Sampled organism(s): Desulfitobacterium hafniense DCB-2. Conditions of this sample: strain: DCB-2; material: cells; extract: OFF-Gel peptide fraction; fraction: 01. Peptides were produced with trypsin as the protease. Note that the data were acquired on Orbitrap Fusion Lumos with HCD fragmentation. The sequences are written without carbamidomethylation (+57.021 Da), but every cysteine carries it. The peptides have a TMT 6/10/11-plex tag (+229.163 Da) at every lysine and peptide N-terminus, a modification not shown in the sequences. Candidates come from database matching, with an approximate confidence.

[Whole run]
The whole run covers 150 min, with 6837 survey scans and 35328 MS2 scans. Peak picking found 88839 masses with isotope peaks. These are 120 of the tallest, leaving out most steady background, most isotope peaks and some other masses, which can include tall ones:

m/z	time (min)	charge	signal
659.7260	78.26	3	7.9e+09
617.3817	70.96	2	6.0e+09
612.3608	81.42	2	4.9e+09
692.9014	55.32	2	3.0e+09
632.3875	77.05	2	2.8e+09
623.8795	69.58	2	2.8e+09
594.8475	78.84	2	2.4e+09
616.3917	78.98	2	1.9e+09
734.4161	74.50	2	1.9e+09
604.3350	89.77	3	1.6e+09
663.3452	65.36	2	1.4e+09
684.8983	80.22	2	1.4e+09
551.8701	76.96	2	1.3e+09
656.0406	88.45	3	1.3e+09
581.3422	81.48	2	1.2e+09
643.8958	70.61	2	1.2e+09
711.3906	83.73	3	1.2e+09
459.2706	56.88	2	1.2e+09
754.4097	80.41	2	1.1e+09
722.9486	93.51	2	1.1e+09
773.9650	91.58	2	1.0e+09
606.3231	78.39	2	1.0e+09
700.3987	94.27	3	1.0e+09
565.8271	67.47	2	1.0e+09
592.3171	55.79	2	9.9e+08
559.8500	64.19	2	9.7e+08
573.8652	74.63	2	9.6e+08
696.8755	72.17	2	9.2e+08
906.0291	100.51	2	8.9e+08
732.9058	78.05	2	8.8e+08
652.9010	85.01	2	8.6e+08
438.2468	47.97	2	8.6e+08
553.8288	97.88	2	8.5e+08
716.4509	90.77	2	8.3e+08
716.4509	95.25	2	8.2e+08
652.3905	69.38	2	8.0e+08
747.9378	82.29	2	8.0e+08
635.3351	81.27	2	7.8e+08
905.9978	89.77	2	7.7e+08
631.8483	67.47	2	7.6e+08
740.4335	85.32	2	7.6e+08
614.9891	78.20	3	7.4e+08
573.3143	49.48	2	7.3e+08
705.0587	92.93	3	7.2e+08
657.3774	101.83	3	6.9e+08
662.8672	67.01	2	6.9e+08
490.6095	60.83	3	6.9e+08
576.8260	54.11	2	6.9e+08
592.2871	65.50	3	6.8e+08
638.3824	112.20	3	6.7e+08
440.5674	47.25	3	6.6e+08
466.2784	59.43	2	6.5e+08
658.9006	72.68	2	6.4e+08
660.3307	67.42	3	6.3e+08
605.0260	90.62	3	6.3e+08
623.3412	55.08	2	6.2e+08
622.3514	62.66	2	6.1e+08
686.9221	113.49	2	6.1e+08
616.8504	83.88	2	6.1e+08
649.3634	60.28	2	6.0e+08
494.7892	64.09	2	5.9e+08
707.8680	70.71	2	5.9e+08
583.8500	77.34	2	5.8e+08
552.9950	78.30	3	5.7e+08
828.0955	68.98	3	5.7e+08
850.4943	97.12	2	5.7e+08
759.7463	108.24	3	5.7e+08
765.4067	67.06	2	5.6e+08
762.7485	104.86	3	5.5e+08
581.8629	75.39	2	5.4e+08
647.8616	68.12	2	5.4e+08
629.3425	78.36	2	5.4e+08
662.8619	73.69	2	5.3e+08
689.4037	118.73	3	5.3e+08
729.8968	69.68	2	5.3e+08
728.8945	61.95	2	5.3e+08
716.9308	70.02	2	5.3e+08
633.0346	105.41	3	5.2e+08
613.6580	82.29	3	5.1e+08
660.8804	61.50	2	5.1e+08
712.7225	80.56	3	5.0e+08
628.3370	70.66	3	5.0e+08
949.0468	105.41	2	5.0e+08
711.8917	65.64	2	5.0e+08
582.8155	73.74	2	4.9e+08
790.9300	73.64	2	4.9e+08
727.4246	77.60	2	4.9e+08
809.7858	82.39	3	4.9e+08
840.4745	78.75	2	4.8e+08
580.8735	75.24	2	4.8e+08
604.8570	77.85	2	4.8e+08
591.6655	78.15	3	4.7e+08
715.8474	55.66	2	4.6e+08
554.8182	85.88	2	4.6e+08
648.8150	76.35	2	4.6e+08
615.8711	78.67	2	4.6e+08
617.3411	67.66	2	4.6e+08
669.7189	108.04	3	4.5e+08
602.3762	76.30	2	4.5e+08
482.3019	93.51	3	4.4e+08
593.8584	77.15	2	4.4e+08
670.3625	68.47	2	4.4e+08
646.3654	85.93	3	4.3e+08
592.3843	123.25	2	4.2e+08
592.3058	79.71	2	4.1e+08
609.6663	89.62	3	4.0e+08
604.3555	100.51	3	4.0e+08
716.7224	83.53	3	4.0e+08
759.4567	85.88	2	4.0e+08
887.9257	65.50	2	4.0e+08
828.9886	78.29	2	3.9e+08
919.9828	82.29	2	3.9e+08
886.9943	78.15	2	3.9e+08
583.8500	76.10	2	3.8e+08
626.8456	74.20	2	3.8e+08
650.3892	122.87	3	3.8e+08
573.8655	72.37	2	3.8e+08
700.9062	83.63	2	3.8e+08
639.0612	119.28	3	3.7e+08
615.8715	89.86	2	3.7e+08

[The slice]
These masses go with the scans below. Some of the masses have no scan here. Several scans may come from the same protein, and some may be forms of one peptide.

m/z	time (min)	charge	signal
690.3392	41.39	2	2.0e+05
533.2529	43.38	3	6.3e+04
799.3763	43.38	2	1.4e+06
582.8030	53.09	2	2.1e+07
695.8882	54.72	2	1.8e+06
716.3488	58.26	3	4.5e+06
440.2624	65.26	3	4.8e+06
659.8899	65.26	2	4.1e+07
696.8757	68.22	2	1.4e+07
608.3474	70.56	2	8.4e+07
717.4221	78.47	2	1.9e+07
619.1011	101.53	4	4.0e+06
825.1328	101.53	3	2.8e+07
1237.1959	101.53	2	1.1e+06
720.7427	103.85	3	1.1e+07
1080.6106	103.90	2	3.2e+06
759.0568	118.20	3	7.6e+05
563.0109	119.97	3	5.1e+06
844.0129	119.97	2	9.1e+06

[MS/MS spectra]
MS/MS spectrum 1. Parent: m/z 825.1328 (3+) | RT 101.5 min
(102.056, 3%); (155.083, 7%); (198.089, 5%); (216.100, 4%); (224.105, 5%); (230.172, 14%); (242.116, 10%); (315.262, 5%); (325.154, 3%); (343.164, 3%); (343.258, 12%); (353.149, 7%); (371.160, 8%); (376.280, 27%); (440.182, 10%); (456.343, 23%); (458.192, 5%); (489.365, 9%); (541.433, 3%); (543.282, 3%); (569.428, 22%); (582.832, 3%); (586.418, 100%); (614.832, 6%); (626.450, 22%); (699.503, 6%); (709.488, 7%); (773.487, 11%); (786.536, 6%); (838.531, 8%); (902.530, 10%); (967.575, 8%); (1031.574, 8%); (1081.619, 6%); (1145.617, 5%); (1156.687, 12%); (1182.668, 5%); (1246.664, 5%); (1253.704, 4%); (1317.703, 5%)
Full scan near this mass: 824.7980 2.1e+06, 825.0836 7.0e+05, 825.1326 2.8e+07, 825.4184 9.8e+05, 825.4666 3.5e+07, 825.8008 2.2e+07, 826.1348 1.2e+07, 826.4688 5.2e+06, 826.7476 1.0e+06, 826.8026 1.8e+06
Top hit: ILIGM(ox)EENTAPGSESIPLK [99%]
Interpreted peaks:
  102.06 Imm-E
  155.08 internal PG
  198.09 internal NT-H2O
  216.10 internal NT
  224.11 internal PGS-H2O
  230.17 intact tag
  242.12 internal PGS
  315.26 a1
  343.26 b1
  371.16 internal PGSE
  376.28 y1
  456.34 b2
  458.19 internal PGSES
  489.37 y2
  541.43 a3
  569.43 b3
  586.42 y3
  626.45 b4
  699.50 y4
  709.49 b5-CH4SO
  773.49 b5
  786.54 y5
  838.53 b6-CH4SO
  902.53 b6
  967.58 b7-CH4SO
  1031.57 b7
  1081.62 b8-CH4SO
  1145.62 b8
  1156.69 y9
  1182.67 b9-CH4SO
  1246.66 b9
  1253.70 b10-CH4SO
  1317.70 b10

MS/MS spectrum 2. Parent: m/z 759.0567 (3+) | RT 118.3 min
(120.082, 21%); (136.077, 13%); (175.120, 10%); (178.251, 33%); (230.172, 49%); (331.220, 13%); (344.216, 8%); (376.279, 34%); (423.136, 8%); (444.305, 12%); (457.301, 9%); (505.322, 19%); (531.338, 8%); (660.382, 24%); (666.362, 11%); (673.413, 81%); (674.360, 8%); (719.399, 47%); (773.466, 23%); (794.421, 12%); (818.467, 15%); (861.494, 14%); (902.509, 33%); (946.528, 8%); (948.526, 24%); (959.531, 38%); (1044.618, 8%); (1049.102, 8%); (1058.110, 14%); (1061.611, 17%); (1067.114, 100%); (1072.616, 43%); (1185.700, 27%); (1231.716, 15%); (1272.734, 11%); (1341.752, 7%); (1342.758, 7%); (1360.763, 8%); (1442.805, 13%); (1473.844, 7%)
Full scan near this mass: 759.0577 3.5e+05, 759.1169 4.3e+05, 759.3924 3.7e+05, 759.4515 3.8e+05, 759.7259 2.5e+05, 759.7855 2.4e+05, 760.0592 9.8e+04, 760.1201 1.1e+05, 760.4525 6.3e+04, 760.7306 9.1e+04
Top hit: NLFDVQCFDLQAVASYR [99%]
Interpreted peaks:
  120.08 Imm-F
  136.08 Imm-Y
  175.12 y1
  230.17 intact tag
  344.22 b1
  457.30 b2
  666.36 y6
  719.40 b4
  794.42 y7
  818.47 b5
  946.53 b6

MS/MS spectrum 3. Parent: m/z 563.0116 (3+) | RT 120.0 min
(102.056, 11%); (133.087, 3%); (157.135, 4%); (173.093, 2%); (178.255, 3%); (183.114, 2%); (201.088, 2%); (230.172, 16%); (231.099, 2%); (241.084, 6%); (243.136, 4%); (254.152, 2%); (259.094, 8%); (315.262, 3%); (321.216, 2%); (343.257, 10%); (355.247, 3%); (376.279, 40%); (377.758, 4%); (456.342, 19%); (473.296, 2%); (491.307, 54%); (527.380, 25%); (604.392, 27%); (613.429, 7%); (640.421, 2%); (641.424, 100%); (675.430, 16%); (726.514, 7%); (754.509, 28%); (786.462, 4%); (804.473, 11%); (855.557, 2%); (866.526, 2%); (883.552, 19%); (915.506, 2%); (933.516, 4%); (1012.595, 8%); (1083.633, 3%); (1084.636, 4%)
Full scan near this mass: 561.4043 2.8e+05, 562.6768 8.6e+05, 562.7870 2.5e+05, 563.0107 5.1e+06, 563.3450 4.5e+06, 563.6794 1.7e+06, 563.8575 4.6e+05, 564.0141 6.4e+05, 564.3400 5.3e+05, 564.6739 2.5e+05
Top hit: LLANIEEALDK [99%]
Interpreted peaks:
  102.06 Imm-E
  173.09 internal EA-CO
  201.09 internal EA
  230.17 intact tag
  231.10 internal EE-CO
  241.08 internal EE-H2O
  243.14 internal IE
  259.09 internal EE
  315.26 a1
  343.26 b1
  376.28 y1
  456.34 b2
  473.30 y2-H2O
  491.31 y2
  527.38 b3
  604.39 y3
  613.43 a4
  641.42 b4
  675.43 y4
  726.51 a5
  754.51 b5
  786.46 y5-H2O
  804.47 y5
  855.56 a6
  866.53 b6-NH3
  883.55 b6
  915.51 y6-H2O
  933.52 y6
  1012.60 b7
  1083.63 b8
  1084.64 b8 iso1

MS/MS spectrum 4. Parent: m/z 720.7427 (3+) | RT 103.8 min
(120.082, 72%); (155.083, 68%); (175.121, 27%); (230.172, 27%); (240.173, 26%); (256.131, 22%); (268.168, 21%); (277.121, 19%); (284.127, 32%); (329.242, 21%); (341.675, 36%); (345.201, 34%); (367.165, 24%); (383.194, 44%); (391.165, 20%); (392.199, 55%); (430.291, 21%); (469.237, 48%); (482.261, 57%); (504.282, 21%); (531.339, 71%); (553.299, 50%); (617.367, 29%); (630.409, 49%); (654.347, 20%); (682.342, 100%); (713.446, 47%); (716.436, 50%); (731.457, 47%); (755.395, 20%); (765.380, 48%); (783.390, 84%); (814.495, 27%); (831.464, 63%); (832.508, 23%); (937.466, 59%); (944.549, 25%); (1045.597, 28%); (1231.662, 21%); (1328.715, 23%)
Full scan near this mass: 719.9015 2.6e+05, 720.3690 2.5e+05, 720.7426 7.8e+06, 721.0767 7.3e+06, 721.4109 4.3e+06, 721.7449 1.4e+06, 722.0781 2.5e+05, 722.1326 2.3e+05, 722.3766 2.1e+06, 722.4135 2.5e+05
Top hit: VTTVTTPGETIDVLVTER [99%]
Interpreted peaks:
  175.12 y1
  230.17 intact tag
  256.13 internal TPG
  284.13 internal PGE
  329.24 b1
  430.29 b2
  504.28 y4
  531.34 b3
  617.37 y5
  630.41 b4
  713.45 b5-H2O
  716.44 y6
  731.46 b5
  814.50 b6-H2O
  831.46 y7
  832.51 b6
  944.55 y8
  1045.60 y9
  1231.66 y11
  1328.72 y12

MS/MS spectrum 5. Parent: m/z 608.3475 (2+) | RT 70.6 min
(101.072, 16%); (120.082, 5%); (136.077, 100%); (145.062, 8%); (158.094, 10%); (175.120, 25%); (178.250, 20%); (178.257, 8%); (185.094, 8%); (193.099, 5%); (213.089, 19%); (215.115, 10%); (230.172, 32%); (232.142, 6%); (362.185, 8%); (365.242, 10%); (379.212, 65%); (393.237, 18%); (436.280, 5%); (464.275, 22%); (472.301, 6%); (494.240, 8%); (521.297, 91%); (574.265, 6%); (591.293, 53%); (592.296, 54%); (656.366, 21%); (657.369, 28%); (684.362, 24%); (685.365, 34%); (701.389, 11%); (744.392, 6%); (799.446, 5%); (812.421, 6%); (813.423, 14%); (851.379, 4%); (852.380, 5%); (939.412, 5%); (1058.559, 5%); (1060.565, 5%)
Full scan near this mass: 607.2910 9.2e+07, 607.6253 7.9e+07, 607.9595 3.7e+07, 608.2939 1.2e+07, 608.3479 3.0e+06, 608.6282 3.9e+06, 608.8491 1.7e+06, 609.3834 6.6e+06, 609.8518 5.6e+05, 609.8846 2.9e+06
Top hit: IEPTEIER [90%]
Interpreted peaks:
  158.09 y1-NH3
  175.12 y1
  230.17 intact tag
  472.30 b2
  744.39 y6
  799.45 b5

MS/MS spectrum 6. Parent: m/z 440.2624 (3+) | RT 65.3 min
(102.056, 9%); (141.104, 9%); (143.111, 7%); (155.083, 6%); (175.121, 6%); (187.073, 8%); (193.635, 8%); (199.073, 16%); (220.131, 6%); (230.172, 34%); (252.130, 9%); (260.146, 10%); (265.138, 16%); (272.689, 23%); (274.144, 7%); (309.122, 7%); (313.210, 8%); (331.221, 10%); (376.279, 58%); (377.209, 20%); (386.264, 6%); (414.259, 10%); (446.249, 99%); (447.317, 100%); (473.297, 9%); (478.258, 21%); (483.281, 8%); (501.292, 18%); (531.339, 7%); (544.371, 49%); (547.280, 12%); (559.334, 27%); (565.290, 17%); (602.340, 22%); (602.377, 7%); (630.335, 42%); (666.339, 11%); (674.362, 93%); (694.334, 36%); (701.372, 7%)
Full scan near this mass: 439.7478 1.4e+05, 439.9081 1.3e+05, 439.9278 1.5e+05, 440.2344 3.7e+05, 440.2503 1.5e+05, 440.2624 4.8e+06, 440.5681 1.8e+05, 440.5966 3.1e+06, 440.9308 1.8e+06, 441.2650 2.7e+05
Top hit: TDIDTPAK [99%]
Interpreted peaks:
  230.17 intact tag
  272.69 y3 2+
  331.22 b1
  376.28 y1
  446.25 b2
  447.32 y2
  531.34 a3
  544.37 y3
  559.33 b3
  674.36 b4

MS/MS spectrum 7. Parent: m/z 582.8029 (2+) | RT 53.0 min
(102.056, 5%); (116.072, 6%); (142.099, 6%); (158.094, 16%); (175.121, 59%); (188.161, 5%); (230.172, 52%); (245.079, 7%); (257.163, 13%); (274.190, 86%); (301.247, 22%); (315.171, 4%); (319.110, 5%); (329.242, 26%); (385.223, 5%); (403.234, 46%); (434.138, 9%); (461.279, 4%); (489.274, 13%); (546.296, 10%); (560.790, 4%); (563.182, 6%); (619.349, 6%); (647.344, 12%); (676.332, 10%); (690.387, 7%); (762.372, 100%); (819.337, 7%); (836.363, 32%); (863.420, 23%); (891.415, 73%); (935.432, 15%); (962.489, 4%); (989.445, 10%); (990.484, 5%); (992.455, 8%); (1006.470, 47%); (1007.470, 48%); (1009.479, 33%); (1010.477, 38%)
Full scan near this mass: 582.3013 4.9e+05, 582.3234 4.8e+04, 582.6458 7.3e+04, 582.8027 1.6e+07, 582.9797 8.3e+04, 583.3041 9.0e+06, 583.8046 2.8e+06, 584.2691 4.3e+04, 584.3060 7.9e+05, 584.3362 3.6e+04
Top hit: VCGTDEVR [99%]
Interpreted peaks:
  102.06 Imm-E
  158.09 y1-NH3
  175.12 y1
  230.17 intact tag
  245.08 internal DE
  257.16 y2-NH3
  274.19 y2
  301.25 a1
  319.11 internal CGT
  329.24 b1
  385.22 y3-H2O
  403.23 y3
  434.14 internal CGTD
  461.28 a2
  489.27 b2
  546.30 b3
  619.35 a4
  647.34 b4
  676.33 y6
  762.37 b5
  819.34 y7-NH3
  836.36 y7
  863.42 a6
  891.42 b6
  962.49 a7
  990.48 b7

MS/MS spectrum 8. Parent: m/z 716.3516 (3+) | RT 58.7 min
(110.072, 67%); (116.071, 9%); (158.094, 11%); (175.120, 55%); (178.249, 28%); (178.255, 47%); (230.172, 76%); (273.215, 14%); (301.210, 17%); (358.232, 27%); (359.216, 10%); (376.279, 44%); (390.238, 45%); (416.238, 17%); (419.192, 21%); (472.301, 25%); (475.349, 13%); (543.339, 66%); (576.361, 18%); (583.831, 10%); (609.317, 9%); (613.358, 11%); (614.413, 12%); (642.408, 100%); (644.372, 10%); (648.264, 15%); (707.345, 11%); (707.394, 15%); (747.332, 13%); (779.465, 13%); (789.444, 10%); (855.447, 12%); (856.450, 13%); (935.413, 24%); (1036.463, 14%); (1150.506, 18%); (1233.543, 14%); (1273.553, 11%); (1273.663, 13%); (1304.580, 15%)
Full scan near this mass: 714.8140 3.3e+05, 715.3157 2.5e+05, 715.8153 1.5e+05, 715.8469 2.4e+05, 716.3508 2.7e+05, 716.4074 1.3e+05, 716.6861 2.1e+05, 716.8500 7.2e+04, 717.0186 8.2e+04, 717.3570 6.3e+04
Top hit: ELAVHAM(ox)NTSTVNDEDR [99%]
Interpreted peaks:
  110.07 Imm-H
  158.09 y1-NH3
  175.12 y1
  230.17 intact tag
  359.22 b1
  390.24 b5 2+
  419.19 y3
  472.30 b2
  543.34 b3
  614.41 a4
  642.41 b4
  648.26 y5
  747.33 y6
  779.47 b5
  935.41 y8
  1036.46 y9
  1150.51 y10
  1233.54 y11-CH4SO
  1304.58 y12-CH4SO

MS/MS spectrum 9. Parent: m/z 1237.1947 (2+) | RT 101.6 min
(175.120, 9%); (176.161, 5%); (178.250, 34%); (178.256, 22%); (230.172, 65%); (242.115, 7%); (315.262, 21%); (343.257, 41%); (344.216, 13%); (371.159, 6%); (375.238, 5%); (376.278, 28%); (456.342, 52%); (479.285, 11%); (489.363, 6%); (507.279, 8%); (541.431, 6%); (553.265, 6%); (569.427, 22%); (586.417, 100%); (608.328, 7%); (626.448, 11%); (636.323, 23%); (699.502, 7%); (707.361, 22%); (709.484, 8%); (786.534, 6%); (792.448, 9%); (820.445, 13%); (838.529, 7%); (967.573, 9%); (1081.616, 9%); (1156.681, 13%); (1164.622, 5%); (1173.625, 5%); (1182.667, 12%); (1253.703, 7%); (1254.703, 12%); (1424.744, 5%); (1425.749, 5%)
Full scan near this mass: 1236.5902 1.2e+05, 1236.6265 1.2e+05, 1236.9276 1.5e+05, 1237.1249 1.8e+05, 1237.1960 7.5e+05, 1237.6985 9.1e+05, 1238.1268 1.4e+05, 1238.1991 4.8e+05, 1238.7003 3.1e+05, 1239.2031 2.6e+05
Same neutral mass as scan 1, in a different charge state and at about the same time. The peaks in common include that scan's b3, b4, y1, y2, y3, y4, y5 and y9.
Top hit: ILIGM(ox)EENTAPGSESIPLK [99%]
Interpreted peaks:
  230.17 intact tag
  242.12 internal PGS
  315.26 a1
  343.26 b1
  371.16 internal PGSE
  376.28 y1
  456.34 b2
  489.36 y2
  541.43 a3
  569.43 b3
  586.42 y3
  626.45 b4
  699.50 y4
  709.48 b5-CH4SO
  786.53 y5
  838.53 b6-CH4SO
  967.57 b7-CH4SO
  1081.62 b8-CH4SO
  1156.68 y9
  1182.67 b9-CH4SO
  1253.70 b10-CH4SO

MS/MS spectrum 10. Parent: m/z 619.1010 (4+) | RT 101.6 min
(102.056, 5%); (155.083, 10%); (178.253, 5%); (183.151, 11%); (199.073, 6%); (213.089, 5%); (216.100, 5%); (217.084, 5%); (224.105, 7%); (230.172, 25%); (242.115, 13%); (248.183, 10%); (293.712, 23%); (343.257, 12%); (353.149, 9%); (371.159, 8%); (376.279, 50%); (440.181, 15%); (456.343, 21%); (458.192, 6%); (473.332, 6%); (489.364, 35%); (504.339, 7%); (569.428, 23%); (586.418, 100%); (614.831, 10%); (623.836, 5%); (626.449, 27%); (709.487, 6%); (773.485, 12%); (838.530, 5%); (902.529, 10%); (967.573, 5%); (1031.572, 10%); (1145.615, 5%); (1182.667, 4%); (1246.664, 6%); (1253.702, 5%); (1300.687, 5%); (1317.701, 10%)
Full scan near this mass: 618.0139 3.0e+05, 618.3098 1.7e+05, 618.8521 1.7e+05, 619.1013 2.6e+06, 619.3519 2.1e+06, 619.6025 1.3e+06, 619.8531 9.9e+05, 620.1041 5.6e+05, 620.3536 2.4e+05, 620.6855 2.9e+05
Same neutral mass as scan 9, at another charge and at about the same time. Shared peaks include that scan's b1, b2, b3, b4, y1, y2 and y3.
Top hit: ILIGM(ox)EENTAPGSESIPLK [99%]
Interpreted peaks:
  102.06 Imm-E
  155.08 internal PG
  199.07 internal SE-H2O
  216.10 internal NT
  217.08 internal SE
  224.11 internal PGS-H2O
  230.17 intact tag
  242.12 internal PGS
  293.71 y3 2+
  343.26 b1
  371.16 internal PGSE
  376.28 y1
  456.34 b2
  458.19 internal PGSES
  489.36 y2
  569.43 b3
  586.42 y3
  626.45 b4
  709.49 b5-CH4SO
  773.49 b5
  838.53 b6-CH4SO
  902.53 b6
  967.57 b7-CH4SO
  1031.57 b7
  1145.62 b8
  1182.67 b9-CH4SO
  1246.66 b9
  1253.70 b10-CH4SO
  1300.69 b10-NH3
  1317.70 b10

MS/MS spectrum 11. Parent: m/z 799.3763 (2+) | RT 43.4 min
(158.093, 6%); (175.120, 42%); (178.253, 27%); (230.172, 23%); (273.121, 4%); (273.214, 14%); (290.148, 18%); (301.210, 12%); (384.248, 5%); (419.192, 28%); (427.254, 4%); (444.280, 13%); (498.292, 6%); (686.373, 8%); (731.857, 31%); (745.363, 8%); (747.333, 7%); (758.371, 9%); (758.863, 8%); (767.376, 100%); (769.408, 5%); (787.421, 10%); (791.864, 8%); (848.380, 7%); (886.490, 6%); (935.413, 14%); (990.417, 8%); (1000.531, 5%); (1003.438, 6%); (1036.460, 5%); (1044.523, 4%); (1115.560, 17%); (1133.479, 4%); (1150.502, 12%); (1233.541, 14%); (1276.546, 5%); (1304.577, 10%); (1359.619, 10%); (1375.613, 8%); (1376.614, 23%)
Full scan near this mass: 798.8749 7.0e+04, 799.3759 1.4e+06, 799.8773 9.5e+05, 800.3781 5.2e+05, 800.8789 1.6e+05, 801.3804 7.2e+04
Relative to scan 8, the neutral mass is about 549.29 Da lighter. The peaks in common include that scan's y1, y3, y6, y8, y9 and y10.
Top hit: AM(ox)NTSTVNDEDR [99%]
Interpreted peaks:
  158.09 y1-NH3
  175.12 y1
  230.17 intact tag
  273.12 y2-NH3
  273.21 a1
  290.15 y2
  301.21 b1
  384.25 b2-CH4SO
  419.19 y3
  498.29 b3-CH4SO
  686.37 b5-CH4SO
  747.33 y6
  767.38 precursor-CH4SO 2+
  787.42 b6-CH4SO
  848.38 y7
  886.49 b7-CH4SO
  935.41 y8
  1000.53 b8-CH4SO
  1036.46 y9
  1115.56 b9-CH4SO
  1133.48 y10-NH3
  1150.50 y10
  1233.54 y11-CH4SO

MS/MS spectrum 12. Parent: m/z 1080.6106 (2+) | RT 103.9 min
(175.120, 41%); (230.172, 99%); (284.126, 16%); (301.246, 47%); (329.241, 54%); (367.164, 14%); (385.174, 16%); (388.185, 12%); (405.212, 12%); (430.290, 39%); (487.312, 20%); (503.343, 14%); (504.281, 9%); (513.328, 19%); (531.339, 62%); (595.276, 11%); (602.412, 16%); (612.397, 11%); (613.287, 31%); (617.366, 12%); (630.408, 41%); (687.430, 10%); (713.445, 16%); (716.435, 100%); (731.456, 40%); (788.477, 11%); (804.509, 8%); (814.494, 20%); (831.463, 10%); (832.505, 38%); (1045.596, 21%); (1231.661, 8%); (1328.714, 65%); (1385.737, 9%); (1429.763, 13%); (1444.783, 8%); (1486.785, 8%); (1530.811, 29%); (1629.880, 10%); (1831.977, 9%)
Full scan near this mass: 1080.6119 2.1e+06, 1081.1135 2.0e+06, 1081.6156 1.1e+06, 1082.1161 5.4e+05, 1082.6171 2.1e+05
The same neutral mass as scan 4, in a different charge state and at about the same time. Shared peaks include that scan's y1, y4, y5, y6, y7, y9, y11 and y12.
Top hit: VTTVTTPGETIDVLVTER [99%]
Interpreted peaks:
  175.12 y1
  230.17 intact tag
  284.13 internal PGE
  301.25 a1
  329.24 b1
  385.17 internal TPGE
  388.19 y3-NH3
  405.21 y3
  430.29 b2
  503.34 a3
  504.28 y4
  513.33 b3-H2O
  531.34 b3
  602.41 a4
  612.40 b4-H2O
  613.29 internal PGETID
  617.37 y5
  630.41 b4
  713.45 b5-H2O
  716.44 y6
  731.46 b5
  804.51 a6
  814.49 b6-H2O
  831.46 y7
  832.51 b6
  1045.60 y9
  1231.66 y11
  1328.71 y12
  1429.76 y13
  1444.78 b12
  1530.81 y14
  1629.88 y15
  1831.98 y17

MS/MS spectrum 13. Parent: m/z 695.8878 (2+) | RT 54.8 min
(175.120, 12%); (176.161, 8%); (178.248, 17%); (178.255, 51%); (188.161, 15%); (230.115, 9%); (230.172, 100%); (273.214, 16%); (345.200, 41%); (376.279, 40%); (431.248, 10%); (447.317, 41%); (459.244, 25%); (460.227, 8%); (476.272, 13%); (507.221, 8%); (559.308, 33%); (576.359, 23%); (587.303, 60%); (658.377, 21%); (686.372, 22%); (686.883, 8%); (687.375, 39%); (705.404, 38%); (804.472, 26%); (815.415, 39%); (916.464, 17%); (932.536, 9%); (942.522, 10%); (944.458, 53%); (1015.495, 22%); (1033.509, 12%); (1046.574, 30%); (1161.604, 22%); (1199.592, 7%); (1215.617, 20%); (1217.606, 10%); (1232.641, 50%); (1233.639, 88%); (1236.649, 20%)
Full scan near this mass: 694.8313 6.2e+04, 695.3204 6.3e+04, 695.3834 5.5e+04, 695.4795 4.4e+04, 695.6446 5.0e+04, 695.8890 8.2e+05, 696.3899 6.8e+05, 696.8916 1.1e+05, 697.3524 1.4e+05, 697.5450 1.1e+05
Top hit: DNQVEEAK [99%]
Interpreted peaks:
  230.17 intact tag
  345.20 b1
  376.28 y1
  431.25 a2
  447.32 y2
  459.24 b2
  559.31 a3
  576.36 y3
  587.30 b3
  658.38 a4
  686.37 b4
  686.88 precursor-H2O 2+
  687.38 precursor-NH3 2+
  705.40 y4
  804.47 y5
  815.42 b5
  916.46 a6
  932.54 y6
  944.46 b6
  1015.50 b7
  1046.57 y7

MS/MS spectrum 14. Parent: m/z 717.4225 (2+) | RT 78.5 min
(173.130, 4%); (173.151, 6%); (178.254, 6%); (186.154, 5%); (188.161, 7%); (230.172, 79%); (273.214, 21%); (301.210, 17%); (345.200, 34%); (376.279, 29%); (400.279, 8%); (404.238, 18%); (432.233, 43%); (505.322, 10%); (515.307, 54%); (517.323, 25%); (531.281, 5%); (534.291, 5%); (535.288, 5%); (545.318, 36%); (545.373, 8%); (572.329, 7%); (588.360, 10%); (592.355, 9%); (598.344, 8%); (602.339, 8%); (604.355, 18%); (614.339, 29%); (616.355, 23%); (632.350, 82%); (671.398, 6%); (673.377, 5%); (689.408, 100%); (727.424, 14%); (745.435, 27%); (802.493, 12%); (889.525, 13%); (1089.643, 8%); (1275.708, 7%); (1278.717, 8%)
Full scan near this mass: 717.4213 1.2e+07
Top hit: DSLSLPSEK [99%]
Interpreted peaks:
  230.17 intact tag
  345.20 b1
  376.28 y1
  404.24 a2
  432.23 b2
  505.32 y2
  517.32 a3
  545.32 b3
  592.36 y3
  604.36 a4
  614.34 b4-H2O
  632.35 b4
  671.40 y4-H2O
  689.41 y4
  727.42 b5-H2O
  745.44 b5
  802.49 y5
  889.53 y6
  1089.64 y8

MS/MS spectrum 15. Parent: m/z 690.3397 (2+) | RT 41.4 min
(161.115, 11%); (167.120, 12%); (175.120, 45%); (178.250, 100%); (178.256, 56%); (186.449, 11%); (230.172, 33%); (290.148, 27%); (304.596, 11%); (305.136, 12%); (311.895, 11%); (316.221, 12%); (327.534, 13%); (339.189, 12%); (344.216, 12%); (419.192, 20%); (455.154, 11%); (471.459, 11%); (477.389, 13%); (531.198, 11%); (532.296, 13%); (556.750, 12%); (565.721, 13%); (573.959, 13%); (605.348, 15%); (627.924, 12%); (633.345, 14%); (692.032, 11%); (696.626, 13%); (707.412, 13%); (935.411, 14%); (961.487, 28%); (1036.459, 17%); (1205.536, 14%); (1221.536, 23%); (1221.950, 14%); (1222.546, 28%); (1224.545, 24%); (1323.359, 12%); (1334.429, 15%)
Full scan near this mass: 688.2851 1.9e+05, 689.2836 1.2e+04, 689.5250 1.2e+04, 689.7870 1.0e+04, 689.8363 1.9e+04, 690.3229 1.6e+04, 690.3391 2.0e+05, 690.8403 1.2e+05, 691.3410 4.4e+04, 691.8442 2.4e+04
Against scan 11, this peptide measures about 218.07 Da lighter. Shared peaks include that scan's y1, y2, y3, y8 and y9.
Top hit: NTSTVNDEDR [99%]
Interpreted peaks:
  175.12 y1
  230.17 intact tag
  290.15 y2
  316.22 a1
  344.22 b1
  419.19 y3
  532.30 b3
  605.35 a4
  633.35 b4
  935.41 y8
  961.49 b7
  1036.46 y9

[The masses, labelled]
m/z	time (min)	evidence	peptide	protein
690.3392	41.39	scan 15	NTSTVNDEDR	Flagellar hook-associated protein 3 (B8FTV9)
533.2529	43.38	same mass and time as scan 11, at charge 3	AM(ox)NTSTVNDEDR	Flagellar hook-associated protein 3 (B8FTV9)
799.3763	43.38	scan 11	AM(ox)NTSTVNDEDR	Flagellar hook-associated protein 3 (B8FTV9)
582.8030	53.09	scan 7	VCGTDEVR	dltC
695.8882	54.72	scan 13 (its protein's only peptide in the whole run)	DNQVEEAK	Extracellular solute-binding protein family 5 (B8FV68) (rests on one peptide)
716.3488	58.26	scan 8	ELAVHAM(ox)NTSTVNDEDR	Flagellar hook-associated protein 3 (B8FTV9)
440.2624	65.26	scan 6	TDIDTPAK	dltC
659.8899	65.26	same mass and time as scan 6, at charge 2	TDIDTPAK	dltC
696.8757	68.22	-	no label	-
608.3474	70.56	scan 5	IEPTEIER	dltC
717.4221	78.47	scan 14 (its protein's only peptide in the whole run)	DSLSLPSEK	PEP-utilising protein mobile region (B8FUH8) (rests on one peptide)
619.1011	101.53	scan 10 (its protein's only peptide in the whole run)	ILIGM(ox)EENTAPGSESIPLK	O-antigen polymerase (B8FWI1) (rests on one peptide)
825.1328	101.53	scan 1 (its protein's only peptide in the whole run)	ILIGM(ox)EENTAPGSESIPLK	O-antigen polymerase (B8FWI1) (rests on one peptide)
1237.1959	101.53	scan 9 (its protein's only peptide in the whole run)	ILIGM(ox)EENTAPGSESIPLK	O-antigen polymerase (B8FWI1) (rests on one peptide)
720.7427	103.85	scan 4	VTTVTTPGETIDVLVTER	Citrate lyase alpha chain (B8FTX1)
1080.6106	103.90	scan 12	VTTVTTPGETIDVLVTER	Citrate lyase alpha chain (B8FTX1)
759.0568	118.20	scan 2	NLFDVQCFDLQAVASYR	Citrate lyase alpha chain (B8FTX1)
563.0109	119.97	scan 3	LLANIEEALDK	Citrate lyase alpha chain (B8FTX1)
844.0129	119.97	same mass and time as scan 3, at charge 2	LLANIEEALDK	Citrate lyase alpha chain (B8FTX1)

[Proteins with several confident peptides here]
- Scans 2, 3, 4 and 12: 3 peptides of Citrate lyase alpha chain (Dhaf_4206, B8FTX1). These scans cover residues 53-63, 330-346 and 433-450 of its 518 residues.
- Scans 5, 6 and 7: 3 peptides of D-alanyl carrier protein (dltC, B8FZF2). These scans cover residues 12-19 and 51-66 of its 77 residues.
- Scans 8, 11 and 15: 3 peptides of Flagellar hook-associated protein 3 (Dhaf_4194, B8FTV9). These scans cover residues 92-108 of its 327 residues.